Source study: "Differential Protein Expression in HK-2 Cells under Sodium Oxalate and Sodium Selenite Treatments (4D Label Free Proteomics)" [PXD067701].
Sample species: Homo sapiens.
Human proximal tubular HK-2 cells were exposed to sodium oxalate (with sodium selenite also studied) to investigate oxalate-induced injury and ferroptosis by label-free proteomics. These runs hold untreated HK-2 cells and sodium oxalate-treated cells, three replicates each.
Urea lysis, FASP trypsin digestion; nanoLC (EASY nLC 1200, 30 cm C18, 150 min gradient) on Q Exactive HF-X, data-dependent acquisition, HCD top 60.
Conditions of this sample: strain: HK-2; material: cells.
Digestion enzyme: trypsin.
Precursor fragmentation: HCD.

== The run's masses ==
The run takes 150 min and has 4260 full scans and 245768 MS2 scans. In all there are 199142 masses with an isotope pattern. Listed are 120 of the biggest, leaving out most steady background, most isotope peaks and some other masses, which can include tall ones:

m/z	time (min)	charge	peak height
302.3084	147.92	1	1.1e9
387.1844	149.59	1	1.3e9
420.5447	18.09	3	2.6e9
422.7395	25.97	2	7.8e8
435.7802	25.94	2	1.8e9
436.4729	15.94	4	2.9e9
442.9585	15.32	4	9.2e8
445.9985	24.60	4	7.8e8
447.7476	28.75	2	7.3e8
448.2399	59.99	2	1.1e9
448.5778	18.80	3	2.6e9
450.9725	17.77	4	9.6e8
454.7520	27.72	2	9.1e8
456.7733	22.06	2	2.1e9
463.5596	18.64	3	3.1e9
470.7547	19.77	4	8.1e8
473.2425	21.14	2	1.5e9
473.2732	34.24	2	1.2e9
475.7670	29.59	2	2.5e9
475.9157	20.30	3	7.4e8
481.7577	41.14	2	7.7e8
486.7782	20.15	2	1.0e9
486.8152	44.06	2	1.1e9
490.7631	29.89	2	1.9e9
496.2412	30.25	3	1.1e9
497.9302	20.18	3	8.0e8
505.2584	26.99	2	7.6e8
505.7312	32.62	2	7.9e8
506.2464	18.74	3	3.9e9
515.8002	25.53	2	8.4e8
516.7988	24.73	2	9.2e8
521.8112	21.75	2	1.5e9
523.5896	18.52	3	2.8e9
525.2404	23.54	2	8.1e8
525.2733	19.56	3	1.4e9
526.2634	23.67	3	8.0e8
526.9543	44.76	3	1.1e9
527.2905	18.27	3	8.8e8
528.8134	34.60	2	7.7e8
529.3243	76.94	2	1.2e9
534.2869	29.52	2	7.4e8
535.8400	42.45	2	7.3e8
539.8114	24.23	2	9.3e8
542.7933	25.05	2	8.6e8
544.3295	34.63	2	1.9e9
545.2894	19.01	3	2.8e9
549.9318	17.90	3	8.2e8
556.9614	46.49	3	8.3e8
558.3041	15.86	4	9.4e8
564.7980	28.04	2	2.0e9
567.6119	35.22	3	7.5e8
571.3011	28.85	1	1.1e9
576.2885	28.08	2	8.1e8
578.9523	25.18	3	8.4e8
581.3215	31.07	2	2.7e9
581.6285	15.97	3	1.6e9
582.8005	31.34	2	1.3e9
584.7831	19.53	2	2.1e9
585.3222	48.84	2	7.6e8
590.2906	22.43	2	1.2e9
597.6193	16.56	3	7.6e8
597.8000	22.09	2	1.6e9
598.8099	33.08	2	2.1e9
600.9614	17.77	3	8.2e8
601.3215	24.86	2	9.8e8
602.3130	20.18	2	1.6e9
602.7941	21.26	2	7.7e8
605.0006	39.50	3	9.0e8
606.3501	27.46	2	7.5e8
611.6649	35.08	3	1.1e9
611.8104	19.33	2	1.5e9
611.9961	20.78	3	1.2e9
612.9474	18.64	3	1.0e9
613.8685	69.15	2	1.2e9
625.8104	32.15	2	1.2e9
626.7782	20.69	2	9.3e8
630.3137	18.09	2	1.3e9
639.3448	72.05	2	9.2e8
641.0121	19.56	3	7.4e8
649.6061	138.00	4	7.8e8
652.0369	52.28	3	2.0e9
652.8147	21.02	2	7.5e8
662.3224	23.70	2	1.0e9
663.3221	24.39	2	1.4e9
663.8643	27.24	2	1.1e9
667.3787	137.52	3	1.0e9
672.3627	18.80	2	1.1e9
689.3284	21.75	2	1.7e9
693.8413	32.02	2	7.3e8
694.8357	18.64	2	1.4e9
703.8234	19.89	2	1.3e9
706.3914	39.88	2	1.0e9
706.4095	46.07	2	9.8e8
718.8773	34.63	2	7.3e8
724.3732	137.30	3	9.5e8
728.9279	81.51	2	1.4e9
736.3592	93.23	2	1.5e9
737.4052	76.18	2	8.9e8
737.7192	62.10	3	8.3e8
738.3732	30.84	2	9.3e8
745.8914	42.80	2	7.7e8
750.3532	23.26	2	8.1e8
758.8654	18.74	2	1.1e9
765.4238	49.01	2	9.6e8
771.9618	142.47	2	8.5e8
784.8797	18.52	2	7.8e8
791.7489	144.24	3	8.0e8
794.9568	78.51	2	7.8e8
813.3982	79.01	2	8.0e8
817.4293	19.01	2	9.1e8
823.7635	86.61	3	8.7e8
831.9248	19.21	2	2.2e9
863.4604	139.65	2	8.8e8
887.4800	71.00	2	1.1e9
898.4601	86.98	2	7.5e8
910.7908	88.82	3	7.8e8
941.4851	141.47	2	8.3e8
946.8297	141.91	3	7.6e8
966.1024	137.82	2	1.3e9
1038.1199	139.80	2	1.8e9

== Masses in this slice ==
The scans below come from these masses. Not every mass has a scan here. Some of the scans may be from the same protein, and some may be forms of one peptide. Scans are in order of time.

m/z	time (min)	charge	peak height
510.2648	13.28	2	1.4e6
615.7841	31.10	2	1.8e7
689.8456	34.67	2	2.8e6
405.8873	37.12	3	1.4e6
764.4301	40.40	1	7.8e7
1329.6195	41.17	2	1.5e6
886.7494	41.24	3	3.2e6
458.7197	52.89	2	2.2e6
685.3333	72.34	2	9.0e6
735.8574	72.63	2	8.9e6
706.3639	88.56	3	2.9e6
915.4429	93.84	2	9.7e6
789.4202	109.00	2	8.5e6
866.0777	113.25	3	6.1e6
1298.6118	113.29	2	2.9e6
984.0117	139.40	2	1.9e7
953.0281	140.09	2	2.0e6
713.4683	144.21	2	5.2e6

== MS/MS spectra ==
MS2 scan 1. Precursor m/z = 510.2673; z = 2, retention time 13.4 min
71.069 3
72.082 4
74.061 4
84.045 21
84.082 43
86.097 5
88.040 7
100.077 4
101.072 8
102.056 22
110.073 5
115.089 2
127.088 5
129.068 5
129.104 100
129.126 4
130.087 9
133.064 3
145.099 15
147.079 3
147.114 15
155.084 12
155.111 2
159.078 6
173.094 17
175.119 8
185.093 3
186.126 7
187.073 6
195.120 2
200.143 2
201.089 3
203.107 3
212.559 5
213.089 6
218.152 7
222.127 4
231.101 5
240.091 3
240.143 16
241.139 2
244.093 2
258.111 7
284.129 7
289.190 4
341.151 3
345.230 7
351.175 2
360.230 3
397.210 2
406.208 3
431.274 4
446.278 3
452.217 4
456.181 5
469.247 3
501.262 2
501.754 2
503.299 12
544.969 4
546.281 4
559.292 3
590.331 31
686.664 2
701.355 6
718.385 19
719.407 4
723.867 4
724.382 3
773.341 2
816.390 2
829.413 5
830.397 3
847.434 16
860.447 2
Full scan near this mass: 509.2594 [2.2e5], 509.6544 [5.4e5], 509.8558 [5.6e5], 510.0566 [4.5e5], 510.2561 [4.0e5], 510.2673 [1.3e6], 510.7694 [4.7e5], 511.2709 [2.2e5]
Assigned peaks:
* 175.119 = y1 +R
* 345.230 = y3 +GI
* 446.278 = y4 +T
* 503.299 = y5 +G
* 590.331 = y6 +S
* 718.385 = y7 +Q
* 847.434 = y8 +E
* 173.094 = b2 +AT
* 701.355 = y7-17
* 829.413 = y8-18
* 830.397 = y8-17
* 155.084 = b2-18
* 284.129 = b3-18
* 145.099 = a2
* 501.262 = prec-18^2
* 501.754 = prec-17^2
* 74.061 = imm(T)
* 84.045 = imm(E-18)
* 86.097 = imm(L/I)
* 101.072 = imm(Q)
* 102.056 = imm(E)
Proposed peptide: ATEQSGTGIR
How sure: almost certain, 99%
Protein: Apoptosis-inducing factor 1, mitochondrial (AIFM1, O95831)

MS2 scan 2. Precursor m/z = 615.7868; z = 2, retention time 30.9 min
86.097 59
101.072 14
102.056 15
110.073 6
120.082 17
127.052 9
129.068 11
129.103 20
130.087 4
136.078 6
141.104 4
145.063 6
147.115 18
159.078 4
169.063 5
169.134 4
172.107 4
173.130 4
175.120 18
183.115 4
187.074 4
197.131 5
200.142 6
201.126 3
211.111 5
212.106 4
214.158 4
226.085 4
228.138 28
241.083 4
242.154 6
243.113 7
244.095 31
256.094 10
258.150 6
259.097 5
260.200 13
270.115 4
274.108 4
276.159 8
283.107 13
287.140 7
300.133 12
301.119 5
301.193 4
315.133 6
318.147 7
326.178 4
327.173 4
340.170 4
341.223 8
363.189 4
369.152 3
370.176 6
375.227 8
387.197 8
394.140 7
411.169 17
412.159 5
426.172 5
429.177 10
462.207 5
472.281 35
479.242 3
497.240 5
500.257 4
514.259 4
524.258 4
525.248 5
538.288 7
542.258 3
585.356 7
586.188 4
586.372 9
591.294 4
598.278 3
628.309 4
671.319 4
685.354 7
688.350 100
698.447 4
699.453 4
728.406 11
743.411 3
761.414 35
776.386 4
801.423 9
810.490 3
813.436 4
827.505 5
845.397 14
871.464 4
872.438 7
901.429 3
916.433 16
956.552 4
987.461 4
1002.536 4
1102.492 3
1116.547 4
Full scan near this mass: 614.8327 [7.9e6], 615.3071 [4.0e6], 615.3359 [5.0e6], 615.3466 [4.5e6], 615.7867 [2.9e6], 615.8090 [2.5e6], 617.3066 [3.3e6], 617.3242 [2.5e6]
Assigned peaks:
* 147.115 = y1 +K
* 260.200 = y2 +I
* 375.227 = y3 +D
* 538.288 = y4 +Y
* 685.354 = y5 +F
* 845.397 = y6 +C[Carbamidomethyl]
* 916.433 = y7 +A
* 987.461 = y8 +A
* 1102.492 = y9 +D
* 129.068 = b2 +AG
* 244.095 = b3 +D
* 315.133 = b4 +A
* 129.103 = y1-18
* 130.087 = y1-17
* 226.085 = b3-18
* 101.072 = a2
* 287.140 = a4
* 426.172 = int. FYD
* 86.097 = imm(L/I)
* 120.082 = imm(F)
* 136.078 = imm(Y)
Proposed peptide: AGDAAC[Carbamidomethyl]FYDIK
How sure: almost certain, 99%
Protein: Apoptosis-inducing factor 1, mitochondrial (AIFM1, O95831)

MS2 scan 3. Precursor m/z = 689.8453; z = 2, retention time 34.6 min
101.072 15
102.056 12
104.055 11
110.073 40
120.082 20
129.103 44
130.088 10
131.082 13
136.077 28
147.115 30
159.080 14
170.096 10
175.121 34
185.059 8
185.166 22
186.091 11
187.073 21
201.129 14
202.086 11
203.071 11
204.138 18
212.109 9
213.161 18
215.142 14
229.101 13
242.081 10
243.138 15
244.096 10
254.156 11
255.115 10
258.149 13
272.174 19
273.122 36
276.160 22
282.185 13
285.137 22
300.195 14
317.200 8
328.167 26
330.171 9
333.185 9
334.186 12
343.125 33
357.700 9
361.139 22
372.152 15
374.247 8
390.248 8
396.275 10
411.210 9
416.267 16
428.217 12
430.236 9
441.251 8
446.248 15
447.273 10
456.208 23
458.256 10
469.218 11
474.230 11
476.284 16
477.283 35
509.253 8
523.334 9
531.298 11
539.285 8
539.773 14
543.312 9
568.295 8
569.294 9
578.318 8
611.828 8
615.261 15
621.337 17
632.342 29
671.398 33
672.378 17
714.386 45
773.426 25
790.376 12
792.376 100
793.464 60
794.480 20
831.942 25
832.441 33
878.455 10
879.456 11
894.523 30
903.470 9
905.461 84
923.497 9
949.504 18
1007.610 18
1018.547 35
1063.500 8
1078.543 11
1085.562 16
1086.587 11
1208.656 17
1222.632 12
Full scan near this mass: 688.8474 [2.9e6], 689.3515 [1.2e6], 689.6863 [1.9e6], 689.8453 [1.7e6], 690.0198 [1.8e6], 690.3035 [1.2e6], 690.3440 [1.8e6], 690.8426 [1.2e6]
Assigned peaks:
* 175.121 = y1 +R
* 317.200 = y3 +AA
* 416.267 = y4 +V
* 531.298 = y5 +D
* 632.342 = y6 +T
* 792.376 = y7 +C[Carbamidomethyl]
* 905.461 = y8 +L
* 1018.547 = y9 +L
* 203.071 = b2 +DS
* 361.139 = b4 +GT
* 474.230 = b5 +L
* 185.059 = b2-18
* 242.081 = b3-18
* 343.125 = b4-18
* 569.294 = b6-18
Proposed peptide: DSGTLLC[Carbamidomethyl]TDVAAR
How sure: almost certain, 99%
Protein: ATP-dependent RNA helicase DDX18 (DDX18, Q9NVP1)

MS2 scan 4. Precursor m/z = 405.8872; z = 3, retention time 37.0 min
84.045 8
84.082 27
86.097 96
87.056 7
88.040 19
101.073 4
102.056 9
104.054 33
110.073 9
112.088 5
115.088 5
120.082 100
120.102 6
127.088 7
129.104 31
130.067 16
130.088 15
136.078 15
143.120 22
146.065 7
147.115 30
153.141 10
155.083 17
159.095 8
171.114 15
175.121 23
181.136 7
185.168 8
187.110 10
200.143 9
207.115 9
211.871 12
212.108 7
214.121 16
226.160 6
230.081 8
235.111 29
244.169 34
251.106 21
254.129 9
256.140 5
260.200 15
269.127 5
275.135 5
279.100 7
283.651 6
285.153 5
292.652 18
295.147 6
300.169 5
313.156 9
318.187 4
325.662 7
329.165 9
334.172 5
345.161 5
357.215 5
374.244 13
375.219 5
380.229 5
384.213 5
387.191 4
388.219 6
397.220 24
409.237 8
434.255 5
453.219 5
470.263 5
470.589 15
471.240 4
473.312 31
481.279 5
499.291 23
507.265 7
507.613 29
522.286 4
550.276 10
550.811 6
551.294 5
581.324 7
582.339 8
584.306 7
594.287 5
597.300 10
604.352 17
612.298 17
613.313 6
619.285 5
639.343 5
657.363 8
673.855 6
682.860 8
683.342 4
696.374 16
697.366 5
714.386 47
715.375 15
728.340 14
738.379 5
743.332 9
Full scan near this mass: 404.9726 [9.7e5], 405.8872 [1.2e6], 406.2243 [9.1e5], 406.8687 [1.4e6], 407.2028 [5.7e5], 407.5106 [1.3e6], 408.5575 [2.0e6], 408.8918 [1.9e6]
Assigned peaks:
* 147.115 = y1 +K
* 260.200 = y2 +I
* 374.244 = y3 +N
* 473.312 = y4 +V
* 604.352 = y5 +M
* 550.811 = y9^2
* 329.165 = b3 +DGR
* 612.298 = b5 +PW
* 743.332 = b6 +M
* 129.104 = y1-18
* 130.088 = y1-17
* 357.215 = y3-17
* 594.287 = b5-18
* 88.040 = a1
* 345.161 = int. MVN
* 84.082 = imm(K-17)
* 86.097 = imm(L/I)
* 87.056 = imm(N)
* 104.054 = imm(M)
* 112.088 = imm(R-17)
* 159.095 = imm(W)
Proposed peptide: DGRPWMVNIK
How sure: almost certain, 99%
Protein: Complex I intermediate-associated protein 30, mitochondrial (NDUFAF1, Q9Y375)

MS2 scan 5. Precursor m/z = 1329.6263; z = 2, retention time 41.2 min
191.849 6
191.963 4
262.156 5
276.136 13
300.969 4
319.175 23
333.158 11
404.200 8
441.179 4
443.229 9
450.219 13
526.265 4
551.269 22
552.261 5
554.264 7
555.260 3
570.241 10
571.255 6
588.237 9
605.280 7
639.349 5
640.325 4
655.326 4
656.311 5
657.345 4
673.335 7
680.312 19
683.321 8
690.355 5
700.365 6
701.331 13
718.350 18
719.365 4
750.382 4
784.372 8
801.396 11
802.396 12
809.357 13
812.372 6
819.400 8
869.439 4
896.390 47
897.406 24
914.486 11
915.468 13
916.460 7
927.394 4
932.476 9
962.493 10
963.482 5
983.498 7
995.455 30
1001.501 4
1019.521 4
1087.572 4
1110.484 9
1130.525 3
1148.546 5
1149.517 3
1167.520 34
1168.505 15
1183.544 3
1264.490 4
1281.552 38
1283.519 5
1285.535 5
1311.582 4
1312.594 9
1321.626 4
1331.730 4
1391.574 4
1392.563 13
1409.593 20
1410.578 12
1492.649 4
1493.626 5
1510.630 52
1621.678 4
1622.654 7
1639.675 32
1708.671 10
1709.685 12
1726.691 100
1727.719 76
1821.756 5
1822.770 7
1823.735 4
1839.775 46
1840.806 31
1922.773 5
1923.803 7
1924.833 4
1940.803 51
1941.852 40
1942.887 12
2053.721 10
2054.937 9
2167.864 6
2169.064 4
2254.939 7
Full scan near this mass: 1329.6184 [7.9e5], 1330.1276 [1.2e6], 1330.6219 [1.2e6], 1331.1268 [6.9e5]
Assigned peaks:
* 262.156 = y2 +SR
* 319.175 = y3 +G
* 450.219 = y4 +M
* 551.269 = y5 +T
* 680.312 = y6 +E
* 809.357 = y7 +E
* 896.390 = y8 +S
* 995.455 = y9 +V
* 1110.484 = y10 +D
* 1167.520 = y11 +G
* 1281.552 = y12 +N
* 1409.593 = y13 +Q
* 1510.630 = y14 +T
* 1639.675 = y15 +E
* 1726.691 = y16 +S
* 1839.775 = y17 +L
* 276.136 = b2 +FQ
* 333.158 = b3 +G
* 404.200 = b4 +A
* 605.280 = b6 +SN
* 718.350 = b7 +L
* 819.400 = b8 +T
* 932.476 = b9 +L
* 1019.521 = b10 +S
* 1148.546 = b11 +E
* 1264.490 = y12-17
* 1391.574 = y13-18
* 1392.563 = y13-17
* 1492.649 = y14-18
* 1493.626 = y14-17
* 1621.678 = y15-18
* 1622.654 = y15-17
* 1709.685 = y16-17
* 1821.756 = y17-18
* 1822.770 = y17-17
* 1923.803 = y18-17
* 1183.544 = y23-17^2
* 588.237 = b6-17
* 701.331 = b7-17
* 801.396 = b8-18
* 914.486 = b9-18
* 915.468 = b9-17
* 1001.501 = b10-18
Proposed peptide: FQGASNLTLSETQNGDVSEETMGSR
How sure: almost certain, 99%
Protein: ATP-dependent RNA helicase DDX18 (DDX18, Q9NVP1)

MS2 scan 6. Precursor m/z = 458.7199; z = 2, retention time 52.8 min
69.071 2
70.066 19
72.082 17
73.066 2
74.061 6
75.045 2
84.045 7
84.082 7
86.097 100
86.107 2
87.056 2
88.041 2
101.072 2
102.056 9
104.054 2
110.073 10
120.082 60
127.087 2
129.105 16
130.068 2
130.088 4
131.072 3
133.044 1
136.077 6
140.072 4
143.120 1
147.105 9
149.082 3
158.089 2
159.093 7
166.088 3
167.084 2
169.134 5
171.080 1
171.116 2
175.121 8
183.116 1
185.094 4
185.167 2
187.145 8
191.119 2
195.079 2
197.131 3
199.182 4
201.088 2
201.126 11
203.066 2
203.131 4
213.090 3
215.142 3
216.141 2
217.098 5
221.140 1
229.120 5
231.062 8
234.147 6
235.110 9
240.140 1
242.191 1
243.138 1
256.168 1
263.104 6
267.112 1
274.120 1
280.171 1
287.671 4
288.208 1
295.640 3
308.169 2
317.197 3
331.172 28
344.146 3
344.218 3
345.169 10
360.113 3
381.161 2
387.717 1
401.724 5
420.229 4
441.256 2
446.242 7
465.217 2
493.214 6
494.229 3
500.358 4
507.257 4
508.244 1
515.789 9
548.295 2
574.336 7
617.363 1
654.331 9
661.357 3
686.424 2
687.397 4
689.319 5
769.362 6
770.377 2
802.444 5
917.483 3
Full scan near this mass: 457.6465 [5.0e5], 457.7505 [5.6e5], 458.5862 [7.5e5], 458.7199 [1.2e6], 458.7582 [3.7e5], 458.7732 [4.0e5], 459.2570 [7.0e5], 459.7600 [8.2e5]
Assigned peaks:
* 234.147 = y2 +SK
* 420.229 = y3 +W
* 507.257 = y4 +S
* 654.331 = y5 +F
* 769.362 = y6 +D
* 263.104 = b2 +FD
* 129.105 = y1-18
* 130.088 = y1-17
* 235.110 = a2
* 84.082 = imm(K-17)
* 88.041 = imm(D)
* 120.082 = imm(F)
* 159.093 = imm(W)
Proposed peptide: FDFSWSK
How sure: more likely than not, 80%
Close rivals: other, less likely, 20%
Protein: ATP-dependent RNA helicase DDX18 (DDX18, Q9NVP1), if the peptide is right

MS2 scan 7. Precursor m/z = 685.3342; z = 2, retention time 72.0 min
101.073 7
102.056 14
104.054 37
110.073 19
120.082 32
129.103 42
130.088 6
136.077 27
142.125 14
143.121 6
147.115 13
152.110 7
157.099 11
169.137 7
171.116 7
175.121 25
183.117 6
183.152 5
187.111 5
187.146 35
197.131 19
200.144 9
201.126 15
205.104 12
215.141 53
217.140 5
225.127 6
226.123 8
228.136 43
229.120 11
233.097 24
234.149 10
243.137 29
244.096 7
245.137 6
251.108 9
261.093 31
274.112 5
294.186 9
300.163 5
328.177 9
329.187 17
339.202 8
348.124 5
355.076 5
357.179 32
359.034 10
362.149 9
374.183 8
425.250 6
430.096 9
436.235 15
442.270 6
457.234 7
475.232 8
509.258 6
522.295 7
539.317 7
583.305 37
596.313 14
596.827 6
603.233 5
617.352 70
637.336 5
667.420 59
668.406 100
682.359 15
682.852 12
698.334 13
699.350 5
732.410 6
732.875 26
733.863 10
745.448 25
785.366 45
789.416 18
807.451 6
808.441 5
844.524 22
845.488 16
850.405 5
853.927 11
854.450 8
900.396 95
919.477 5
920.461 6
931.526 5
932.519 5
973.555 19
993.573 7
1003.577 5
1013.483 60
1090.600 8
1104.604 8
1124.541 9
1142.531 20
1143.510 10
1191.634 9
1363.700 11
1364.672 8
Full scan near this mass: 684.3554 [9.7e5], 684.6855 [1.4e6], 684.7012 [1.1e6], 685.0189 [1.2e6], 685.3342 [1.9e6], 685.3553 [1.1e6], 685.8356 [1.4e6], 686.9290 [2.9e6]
Assigned peaks:
* 175.121 = y1 +R
* 436.235 = y4 +GGF
* 583.305 = y5 +F
* 698.334 = y6 +D
* 785.366 = y7 +S
* 900.396 = y8 +D
* 1013.483 = y9 +I
* 1142.531 = y10 +E
* 228.136 = b3 +GGL
* 357.179 = b4 +E
* 200.144 = a3
* 329.187 = a4
* 102.056 = imm(E)
* 120.082 = imm(F)
Proposed peptide: GGLEIDSDFGGFR
How sure: almost certain, 99%
Protein: Apoptosis-inducing factor 1, mitochondrial (AIFM1, O95831)

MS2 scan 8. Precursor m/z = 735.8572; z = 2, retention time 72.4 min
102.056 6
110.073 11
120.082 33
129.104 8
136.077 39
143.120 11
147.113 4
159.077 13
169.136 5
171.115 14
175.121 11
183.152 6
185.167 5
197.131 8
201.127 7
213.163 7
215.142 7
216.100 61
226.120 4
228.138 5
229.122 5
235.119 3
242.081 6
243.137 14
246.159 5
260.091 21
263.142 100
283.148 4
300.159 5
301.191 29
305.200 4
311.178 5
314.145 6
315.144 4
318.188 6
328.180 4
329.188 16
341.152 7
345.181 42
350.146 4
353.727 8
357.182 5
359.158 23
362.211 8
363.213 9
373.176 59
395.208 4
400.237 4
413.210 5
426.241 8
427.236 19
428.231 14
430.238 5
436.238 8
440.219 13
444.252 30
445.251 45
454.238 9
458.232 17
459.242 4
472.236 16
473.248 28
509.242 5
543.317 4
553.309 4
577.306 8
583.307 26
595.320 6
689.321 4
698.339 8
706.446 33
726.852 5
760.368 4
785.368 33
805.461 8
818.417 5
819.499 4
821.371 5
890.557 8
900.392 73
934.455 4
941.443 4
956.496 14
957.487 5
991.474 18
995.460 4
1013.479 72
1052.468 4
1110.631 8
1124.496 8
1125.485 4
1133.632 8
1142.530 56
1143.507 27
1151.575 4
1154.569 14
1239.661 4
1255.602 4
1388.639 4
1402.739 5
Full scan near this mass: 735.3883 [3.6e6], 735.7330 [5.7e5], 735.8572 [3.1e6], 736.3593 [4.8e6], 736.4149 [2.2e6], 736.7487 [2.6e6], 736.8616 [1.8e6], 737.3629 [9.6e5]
Compared with scan 7, the neutral mass is about 101.05 Da heavier. Recurring here: scan 7's y1, y4, y5, y6, y7, y8, y9 and y10. Shifted by that mass: scan 7's b3 to 329.188 (b4 here), b4 to 458.232 (b5 here).
Assigned peaks:
* 175.121 = y1 +R
* 436.238 = y4 +GGF
* 583.307 = y5 +F
* 698.339 = y6 +D
* 785.368 = y7 +S
* 900.392 = y8 +D
* 1013.479 = y9 +I
* 1142.530 = y10 +E
* 1255.602 = y11 +L
* 159.077 = b2 +TG
* 216.100 = b3 +G
* 329.188 = b4 +L
* 458.232 = b5 +E
* 995.460 = y9-18
* 1124.496 = y10-18
* 1125.485 = y10-17
* 311.178 = b4-18
* 440.219 = b5-18
* 553.309 = b6-18
* 301.191 = a4
* 430.238 = a5
* 726.852 = prec-18^2
* 228.138 = int. GGL
* 300.159 = int. GLE
* 357.182 = int. GGLE
* 102.056 = imm(E)
* 120.082 = imm(F)
Proposed peptide: TGGLEIDSDFGGFR
How sure: almost certain, 99%
Protein: Apoptosis-inducing factor 1, mitochondrial (AIFM1, O95831)

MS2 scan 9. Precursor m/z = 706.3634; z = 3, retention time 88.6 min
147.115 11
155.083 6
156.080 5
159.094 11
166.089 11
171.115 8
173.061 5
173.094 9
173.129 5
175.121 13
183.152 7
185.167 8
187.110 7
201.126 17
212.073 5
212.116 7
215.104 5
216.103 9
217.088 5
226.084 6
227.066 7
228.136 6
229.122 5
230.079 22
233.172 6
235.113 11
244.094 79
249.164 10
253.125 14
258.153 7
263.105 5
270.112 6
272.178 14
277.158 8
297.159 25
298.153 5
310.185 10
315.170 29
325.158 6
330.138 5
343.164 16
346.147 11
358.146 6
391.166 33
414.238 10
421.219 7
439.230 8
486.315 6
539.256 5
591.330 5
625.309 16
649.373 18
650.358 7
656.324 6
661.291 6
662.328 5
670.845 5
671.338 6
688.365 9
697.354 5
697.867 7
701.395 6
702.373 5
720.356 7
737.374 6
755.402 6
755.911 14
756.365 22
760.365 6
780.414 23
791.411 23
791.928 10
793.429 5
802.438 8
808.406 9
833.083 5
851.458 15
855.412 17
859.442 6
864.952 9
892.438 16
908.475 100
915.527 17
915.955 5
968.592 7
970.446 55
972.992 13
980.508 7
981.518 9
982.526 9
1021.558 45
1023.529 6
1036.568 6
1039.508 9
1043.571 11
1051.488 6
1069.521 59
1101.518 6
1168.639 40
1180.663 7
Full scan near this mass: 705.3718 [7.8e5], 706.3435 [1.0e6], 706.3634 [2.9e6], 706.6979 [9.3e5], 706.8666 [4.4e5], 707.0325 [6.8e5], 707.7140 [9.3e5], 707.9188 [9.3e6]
Assigned peaks:
* 175.121 = y1 +R
* 701.395 = y6
* 802.438 = y7 +T
* 915.527 = y8 +L
* 1043.571 = y9 +Q
* 1180.663 = y10 +H
* 670.845 = y11^2 +C[Carbamidomethyl]
* 755.911 = y13^2 +GL
* 791.411 = y14^2 +A
* 864.952 = y15^2 +F
* 972.992 = y17^2 +DT
* 1023.529 = y18^2 +T
* 173.094 = b2 +AT
* 662.328 = y11-17^2
* 155.083 = b2-18
* 270.112 = b3-18
Proposed peptide: ATDTFAGLC[Carbamidomethyl]HQLTNALVER
How sure: highly likely, 90%
Protein: COP9 signalosome complex subunit 3 (COPS3, Q9UNS2)

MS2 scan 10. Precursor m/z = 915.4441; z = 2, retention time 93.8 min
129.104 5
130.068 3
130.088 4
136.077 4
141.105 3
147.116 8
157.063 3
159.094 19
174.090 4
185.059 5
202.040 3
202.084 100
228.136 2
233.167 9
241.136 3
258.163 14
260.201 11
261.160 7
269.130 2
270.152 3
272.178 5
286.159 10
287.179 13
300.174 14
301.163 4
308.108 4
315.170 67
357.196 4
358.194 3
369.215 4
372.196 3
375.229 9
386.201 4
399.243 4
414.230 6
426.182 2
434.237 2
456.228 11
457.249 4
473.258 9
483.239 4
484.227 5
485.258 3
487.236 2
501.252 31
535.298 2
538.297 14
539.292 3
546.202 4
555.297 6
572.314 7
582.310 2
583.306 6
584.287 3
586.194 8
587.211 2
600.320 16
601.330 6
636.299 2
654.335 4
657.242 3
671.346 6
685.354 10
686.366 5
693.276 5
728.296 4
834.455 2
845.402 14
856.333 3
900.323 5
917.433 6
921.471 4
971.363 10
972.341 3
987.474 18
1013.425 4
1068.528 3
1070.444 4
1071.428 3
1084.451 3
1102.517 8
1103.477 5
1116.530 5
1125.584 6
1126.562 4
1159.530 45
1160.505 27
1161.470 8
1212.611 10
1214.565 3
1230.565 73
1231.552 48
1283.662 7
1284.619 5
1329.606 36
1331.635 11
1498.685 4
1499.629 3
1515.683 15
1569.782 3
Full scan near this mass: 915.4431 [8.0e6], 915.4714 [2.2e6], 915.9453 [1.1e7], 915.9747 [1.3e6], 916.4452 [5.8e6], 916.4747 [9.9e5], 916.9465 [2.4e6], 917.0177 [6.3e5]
Compared with scan 2, the neutral mass is about 599.31 Da heavier. Shared peaks include that scan's y1, y2, y3, y4, y5, y6, y8 and y9.
Assigned peaks:
* 147.116 = y1 +K
* 260.201 = y2 +I
* 375.229 = y3 +D
* 538.297 = y4 +Y
* 685.354 = y5 +F
* 845.402 = y6 +C[Carbamidomethyl]
* 987.474 = y8 +AA
* 1102.517 = y9 +D
* 1159.530 = y10 +G
* 1230.565 = y11 +A
* 1329.606 = y12 +V
* 1515.683 = y13 +W
* 202.084 = b2 +SN
* 315.170 = b3 +I
* 501.252 = b4 +W
* 600.320 = b5 +V
* 671.346 = b6 +A
* 129.104 = y1-18
* 130.088 = y1-17
* 358.194 = y3-17
* 1498.685 = y13-17
* 185.059 = b2-17
* 483.239 = b4-18
* 484.227 = b4-17
* 582.310 = b5-18
* 583.306 = b5-17
* 654.335 = b6-17
* 174.090 = a2
* 287.179 = a3
* 473.258 = a4
* 228.136 = int. NI
* 258.163 = int. WV-28
* 272.178 = int. IW-28
* 286.159 = int. WV
* 300.174 = int. IW
* 308.108 = int. C[Carbamidomethyl]F
* 357.196 = int. WVA
* 399.243 = int. IWV
* 136.077 = imm(Y)
* 159.094 = imm(W)
Proposed peptide: SNIWVAGDAAC[Carbamidomethyl]FYDIK
How sure: almost certain, 99%
Protein: Apoptosis-inducing factor 1, mitochondrial (AIFM1, O95831)
Likely interfering peptide: IFASQASGFSDALTGMVK [z=2] - y5 535.298, y8 834.455, y12 1212.611, y16 1569.782

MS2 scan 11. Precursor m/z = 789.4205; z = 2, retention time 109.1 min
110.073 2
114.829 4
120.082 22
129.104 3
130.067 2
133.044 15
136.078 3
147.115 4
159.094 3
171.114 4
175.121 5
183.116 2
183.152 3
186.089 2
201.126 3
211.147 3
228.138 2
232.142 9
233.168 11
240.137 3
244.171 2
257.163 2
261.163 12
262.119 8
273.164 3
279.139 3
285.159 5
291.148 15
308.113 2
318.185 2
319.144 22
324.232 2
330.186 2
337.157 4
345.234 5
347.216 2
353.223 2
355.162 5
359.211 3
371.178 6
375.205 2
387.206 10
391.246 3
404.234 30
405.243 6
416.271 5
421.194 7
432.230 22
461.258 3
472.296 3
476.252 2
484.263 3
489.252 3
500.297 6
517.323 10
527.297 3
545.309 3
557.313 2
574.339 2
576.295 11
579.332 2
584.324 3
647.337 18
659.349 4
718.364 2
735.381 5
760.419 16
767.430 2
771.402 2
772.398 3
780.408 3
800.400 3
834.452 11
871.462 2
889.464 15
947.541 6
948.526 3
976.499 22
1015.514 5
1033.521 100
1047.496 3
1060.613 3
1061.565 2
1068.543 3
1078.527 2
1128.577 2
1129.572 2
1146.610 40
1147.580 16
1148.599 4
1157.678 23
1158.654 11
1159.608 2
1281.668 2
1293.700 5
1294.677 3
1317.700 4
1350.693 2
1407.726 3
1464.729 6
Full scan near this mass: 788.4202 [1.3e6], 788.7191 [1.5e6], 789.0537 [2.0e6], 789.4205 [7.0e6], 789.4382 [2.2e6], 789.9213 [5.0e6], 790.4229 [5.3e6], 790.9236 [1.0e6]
Assigned peaks:
* 175.121 = y1 +R
* 232.142 = y2 +G
* 416.271 = y4 +AL
* 576.295 = y5 +C[Carbamidomethyl]
* 647.337 = y6 +A
* 760.419 = y7 +L
* 889.464 = y8 +E
* 976.499 = y9 +S
* 1033.521 = y10 +G
* 1146.610 = y11 +L
* 1350.693 = y13 +GF
* 1407.726 = y14 +G
* 1464.729 = y15 +G
* 171.114 = b2 +IG
* 228.138 = b3 +G
* 285.159 = b4 +G
* 432.230 = b5 +F
* 545.309 = b6 +L
* 871.462 = y8-18
* 1015.514 = y10-18
* 1129.572 = y11-17
* 527.297 = b6-18
* 584.324 = b7-18
* 800.400 = b9-18
* 257.163 = a4
* 404.234 = a5
* 780.408 = prec-18^2
* 233.168 = int. FL-28
* 261.163 = int. FL
* 262.119 = int. GGF
* 318.185 = int. GFL
* 319.144 = int. GGGF
* 375.205 = int. GGFL
* 120.082 = imm(F)
* 133.044 = imm(C(cam))
Proposed peptide: IGGGFLGSELAC[Carbamidomethyl]ALGR
How sure: almost certain, 99%
Protein: Apoptosis-inducing factor 1, mitochondrial (AIFM1, O95831)

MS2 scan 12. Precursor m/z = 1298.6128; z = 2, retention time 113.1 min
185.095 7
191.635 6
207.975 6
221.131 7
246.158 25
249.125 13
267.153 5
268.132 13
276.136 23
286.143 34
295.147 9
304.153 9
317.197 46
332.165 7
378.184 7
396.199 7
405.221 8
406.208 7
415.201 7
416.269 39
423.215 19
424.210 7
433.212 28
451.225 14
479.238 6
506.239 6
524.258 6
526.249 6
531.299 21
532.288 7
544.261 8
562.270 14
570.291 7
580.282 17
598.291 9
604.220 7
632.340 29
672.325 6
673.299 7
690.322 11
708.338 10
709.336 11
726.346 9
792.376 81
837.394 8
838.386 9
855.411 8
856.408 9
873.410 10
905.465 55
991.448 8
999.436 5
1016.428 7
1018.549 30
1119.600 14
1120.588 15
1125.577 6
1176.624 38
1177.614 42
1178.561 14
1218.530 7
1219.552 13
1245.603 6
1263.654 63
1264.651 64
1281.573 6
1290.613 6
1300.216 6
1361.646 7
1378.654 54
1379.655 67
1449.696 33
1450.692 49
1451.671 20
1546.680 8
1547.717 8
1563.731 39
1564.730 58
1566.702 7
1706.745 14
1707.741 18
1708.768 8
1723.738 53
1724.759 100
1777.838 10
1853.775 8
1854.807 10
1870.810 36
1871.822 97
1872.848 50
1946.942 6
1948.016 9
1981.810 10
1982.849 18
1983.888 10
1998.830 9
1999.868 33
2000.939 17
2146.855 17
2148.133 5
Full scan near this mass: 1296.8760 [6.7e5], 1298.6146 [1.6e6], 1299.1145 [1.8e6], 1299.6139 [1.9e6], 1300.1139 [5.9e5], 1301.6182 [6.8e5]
Against scan 3, the neutral mass is about 1217.54 Da heavier. Recurring here: scan 3's y3, y4, y5, y6, y7, y8 and y9.
Assigned peaks:
* 246.158 = y2 +AR
* 317.197 = y3 +A
* 416.269 = y4 +V
* 531.299 = y5 +D
* 632.340 = y6 +T
* 792.376 = y7 +C[Carbamidomethyl]
* 905.465 = y8 +L
* 1018.549 = y9 +L
* 1119.600 = y10 +T
* 1176.624 = y11 +G
* 1263.654 = y12 +S
* 1378.654 = y13 +D
* 1449.696 = y14 +A
* 1563.731 = y15 +N
* 1870.810 = y17 +FC[Carbamidomethyl]
* 304.153 = b3 +TTT
* 451.225 = b4 +F
* 598.291 = b5 +F
* 726.346 = b6 +Q
* 873.410 = b7 +F
* 1218.530 = b10 +C[Carbamidomethyl]NA
* 1245.603 = y12-18
* 1361.646 = y13-17
* 1706.745 = y16-17
* 991.448 = y18-17^2
* 185.095 = b2-18
* 286.143 = b3-18
* 433.212 = b4-18
* 580.282 = b5-18
* 708.338 = b6-18
* 709.336 = b6-17
* 855.411 = b7-18
* 856.408 = b7-17
* 1016.428 = b8-17
* 524.258 = int. TFFQ
* 1264.651 = y12+i
* 1379.655 = y13+i
* 1450.692 = y14+i
* 1564.730 = y15+i
* 1707.741 = y16-17+i
Proposed peptide: TTTFFQFC[Carbamidomethyl]NADSGTLLC[Carbamidomethyl]TDVAAR
How sure: almost certain, 99%
Protein: ATP-dependent RNA helicase DDX18 (DDX18, Q9NVP1)

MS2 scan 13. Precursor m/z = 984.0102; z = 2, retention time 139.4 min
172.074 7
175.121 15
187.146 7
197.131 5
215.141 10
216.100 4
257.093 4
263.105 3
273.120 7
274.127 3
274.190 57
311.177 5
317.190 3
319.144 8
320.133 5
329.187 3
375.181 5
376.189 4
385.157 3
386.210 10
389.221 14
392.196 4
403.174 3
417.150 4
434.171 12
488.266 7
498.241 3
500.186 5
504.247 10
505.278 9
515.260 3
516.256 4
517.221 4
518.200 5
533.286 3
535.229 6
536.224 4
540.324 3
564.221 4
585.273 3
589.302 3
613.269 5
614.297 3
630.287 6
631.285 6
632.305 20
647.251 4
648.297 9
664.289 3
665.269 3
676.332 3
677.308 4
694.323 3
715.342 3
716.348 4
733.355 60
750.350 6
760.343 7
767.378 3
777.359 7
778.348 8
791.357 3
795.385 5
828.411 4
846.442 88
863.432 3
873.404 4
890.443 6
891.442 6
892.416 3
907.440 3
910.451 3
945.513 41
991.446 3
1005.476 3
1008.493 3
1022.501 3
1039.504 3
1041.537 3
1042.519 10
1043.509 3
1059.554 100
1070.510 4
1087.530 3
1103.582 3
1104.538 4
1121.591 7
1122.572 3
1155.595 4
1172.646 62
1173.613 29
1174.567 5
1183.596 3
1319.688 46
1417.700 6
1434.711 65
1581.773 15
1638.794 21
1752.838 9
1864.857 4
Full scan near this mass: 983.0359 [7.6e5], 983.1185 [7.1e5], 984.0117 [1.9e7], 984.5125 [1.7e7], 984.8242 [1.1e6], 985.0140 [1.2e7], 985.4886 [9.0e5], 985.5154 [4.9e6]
Assigned peaks: none
Proposed peptide: no reliable match

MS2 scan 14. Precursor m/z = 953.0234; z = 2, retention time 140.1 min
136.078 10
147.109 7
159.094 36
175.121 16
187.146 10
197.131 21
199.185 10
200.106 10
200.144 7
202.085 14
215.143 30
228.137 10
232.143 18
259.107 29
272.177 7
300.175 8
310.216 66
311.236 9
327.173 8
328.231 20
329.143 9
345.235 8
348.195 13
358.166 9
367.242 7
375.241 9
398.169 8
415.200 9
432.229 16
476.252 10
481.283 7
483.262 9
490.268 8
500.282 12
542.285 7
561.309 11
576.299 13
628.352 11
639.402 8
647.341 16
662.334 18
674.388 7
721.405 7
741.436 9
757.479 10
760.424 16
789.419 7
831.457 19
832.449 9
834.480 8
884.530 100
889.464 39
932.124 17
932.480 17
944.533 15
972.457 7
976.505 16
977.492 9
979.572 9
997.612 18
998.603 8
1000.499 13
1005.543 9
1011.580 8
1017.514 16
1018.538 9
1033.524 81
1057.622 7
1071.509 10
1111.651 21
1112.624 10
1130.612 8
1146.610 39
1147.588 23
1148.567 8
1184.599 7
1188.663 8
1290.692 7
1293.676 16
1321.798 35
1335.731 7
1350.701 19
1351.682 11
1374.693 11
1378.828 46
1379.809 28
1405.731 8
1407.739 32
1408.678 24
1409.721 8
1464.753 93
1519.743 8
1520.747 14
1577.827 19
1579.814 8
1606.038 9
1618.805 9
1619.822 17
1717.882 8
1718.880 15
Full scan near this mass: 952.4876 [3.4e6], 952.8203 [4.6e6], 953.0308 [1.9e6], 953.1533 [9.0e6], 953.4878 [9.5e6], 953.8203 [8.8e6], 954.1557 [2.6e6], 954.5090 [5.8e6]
Relative to scan 11, the neutral mass is about 327.21 Da heavier. Recurring here: that scan's y7, y8, y9, y10, y11, y13, y14 and y15.
Assigned peaks:
* 175.121 = y1 +R
* 232.143 = y2 +G
* 345.235 = y3 +L
* 576.299 = y5 +C[Carbamidomethyl]A
* 647.341 = y6 +A
* 760.424 = y7 +L
* 889.464 = y8 +E
* 976.505 = y9 +S
* 1033.524 = y10 +G
* 1146.610 = y11 +L
* 1293.676 = y12 +F
* 1350.701 = y13 +G
* 1407.739 = y14 +G
* 1464.753 = y15 +G
* 1577.827 = y16 +I
* 789.419 = y16^2
* 215.143 = b2 +IT
* 328.231 = b3 +I
* 197.131 = b2-18
* 310.216 = b3-18
* 741.436 = b8-18
* 187.146 = a2
* 228.137 = int. IGG
Proposed peptide: ITIIGGGFLGSELAC[Carbamidomethyl]ALGR
How sure: highly likely, 90%
Protein: Apoptosis-inducing factor 1, mitochondrial (AIFM1, O95831)

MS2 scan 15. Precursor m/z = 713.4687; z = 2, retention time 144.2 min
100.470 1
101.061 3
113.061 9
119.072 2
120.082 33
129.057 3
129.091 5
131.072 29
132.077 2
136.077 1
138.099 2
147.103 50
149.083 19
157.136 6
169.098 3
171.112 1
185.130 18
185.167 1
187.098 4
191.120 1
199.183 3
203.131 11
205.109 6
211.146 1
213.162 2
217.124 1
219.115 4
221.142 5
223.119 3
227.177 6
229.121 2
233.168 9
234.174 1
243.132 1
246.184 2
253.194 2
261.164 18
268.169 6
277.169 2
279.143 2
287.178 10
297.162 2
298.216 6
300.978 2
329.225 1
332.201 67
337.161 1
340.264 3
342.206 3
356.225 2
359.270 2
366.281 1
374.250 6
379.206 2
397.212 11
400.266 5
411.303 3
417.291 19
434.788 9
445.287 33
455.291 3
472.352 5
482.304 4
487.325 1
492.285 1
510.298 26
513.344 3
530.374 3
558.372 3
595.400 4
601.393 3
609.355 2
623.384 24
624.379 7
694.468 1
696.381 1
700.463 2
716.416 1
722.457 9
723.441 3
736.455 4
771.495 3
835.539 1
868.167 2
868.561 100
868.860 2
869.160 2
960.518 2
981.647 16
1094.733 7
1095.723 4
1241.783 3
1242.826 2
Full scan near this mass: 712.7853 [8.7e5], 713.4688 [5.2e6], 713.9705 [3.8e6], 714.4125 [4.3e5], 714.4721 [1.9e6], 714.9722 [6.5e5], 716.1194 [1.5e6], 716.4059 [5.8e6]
Assigned peaks:
* 246.184 = y2 +VK
* 359.270 = y3 +I
* 472.352 = y4 +L
* 601.393 = y5 +E
* 700.463 = y6 +V
* 771.495 = y7 +A
* 868.561 = y8 +P
* 434.788 = y8^2
* 981.647 = y9 +I
* 1094.733 = y10 +L
* 185.130 = b2 +LA
* 332.201 = b3 +F
* 445.287 = b4 +L
* 558.372 = b5 +I
* 157.136 = a2
* 417.291 = a4
* 530.374 = a5
* 169.098 = int. PA
* 185.167 = int. IV-28
* 191.120 = int. AF-28
* 199.183 = int. LI-28
* 211.146 = int. IP
* 213.162 = int. IV
* 219.115 = int. AF
* 227.177 = int. LI
* 229.121 = int. VE
* 233.168 = int. FL-28
* 261.164 = int. FL
* 268.169 = int. PAV
* 342.206 = int. VEL
* 374.250 = int. FLI
* 397.212 = int. PAVE
* 455.291 = int. VELI
* 510.298 = int. PAVEL
* 623.384 = int. PAVELI
* 120.082 = imm(F)
Proposed peptide: LAFLIPAVELIVK
How sure: almost certain, 99%
Protein: ATP-dependent RNA helicase DDX18 (DDX18, Q9NVP1)

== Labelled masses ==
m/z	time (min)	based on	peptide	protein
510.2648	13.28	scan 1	ATEQSGTGIR	AIFM1
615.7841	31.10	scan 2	AGDAAC[Carbamidomethyl]FYDIK	AIFM1
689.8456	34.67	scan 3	DSGTLLC[Carbamidomethyl]TDVAAR	DDX18
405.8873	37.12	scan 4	DGRPWMVNIK	NDUFAF1
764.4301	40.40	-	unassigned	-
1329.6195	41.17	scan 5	FQGASNLTLSETQNGDVSEETMGSR	DDX18
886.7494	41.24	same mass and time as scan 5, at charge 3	FQGASNLTLSETQNGDVSEETMGSR	DDX18
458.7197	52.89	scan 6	FDFSWSK (uncertain)	DDX18, if the peptide is right
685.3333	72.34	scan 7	GGLEIDSDFGGFR	AIFM1
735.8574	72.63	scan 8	TGGLEIDSDFGGFR	AIFM1
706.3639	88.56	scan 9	ATDTFAGLC[Carbamidomethyl]HQLTNALVER	COPS3
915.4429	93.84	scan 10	SNIWVAGDAAC[Carbamidomethyl]FYDIK	AIFM1
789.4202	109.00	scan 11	IGGGFLGSELAC[Carbamidomethyl]ALGR	AIFM1
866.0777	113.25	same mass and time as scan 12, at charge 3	TTTFFQFC[Carbamidomethyl]NADSGTLLC[Carbamidomethyl]TDVAAR	DDX18
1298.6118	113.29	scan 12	TTTFFQFC[Carbamidomethyl]NADSGTLLC[Carbamidomethyl]TDVAAR	DDX18
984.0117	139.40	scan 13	unassigned	-
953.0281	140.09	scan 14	ITIIGGGFLGSELAC[Carbamidomethyl]ALGR	AIFM1
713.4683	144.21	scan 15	LAFLIPAVELIVK	DDX18

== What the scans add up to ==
- Scans 1, 2, 7, 8, 10, 11 and 14: 7 peptides of Apoptosis-inducing factor 1, mitochondrial (AIFM1, O95831). These scans cover residues 303-321, 409-422, 431-446 and 520-529 of its 613 residues.
- Scans 3, 5, 12 and 15: 4 peptides of ATP-dependent RNA helicase DDX18 (DDX18, Q9NVP1). These scans cover residues 27-51, 231-243 and 465-487 of its 670 residues. Scan 6 may belong here too.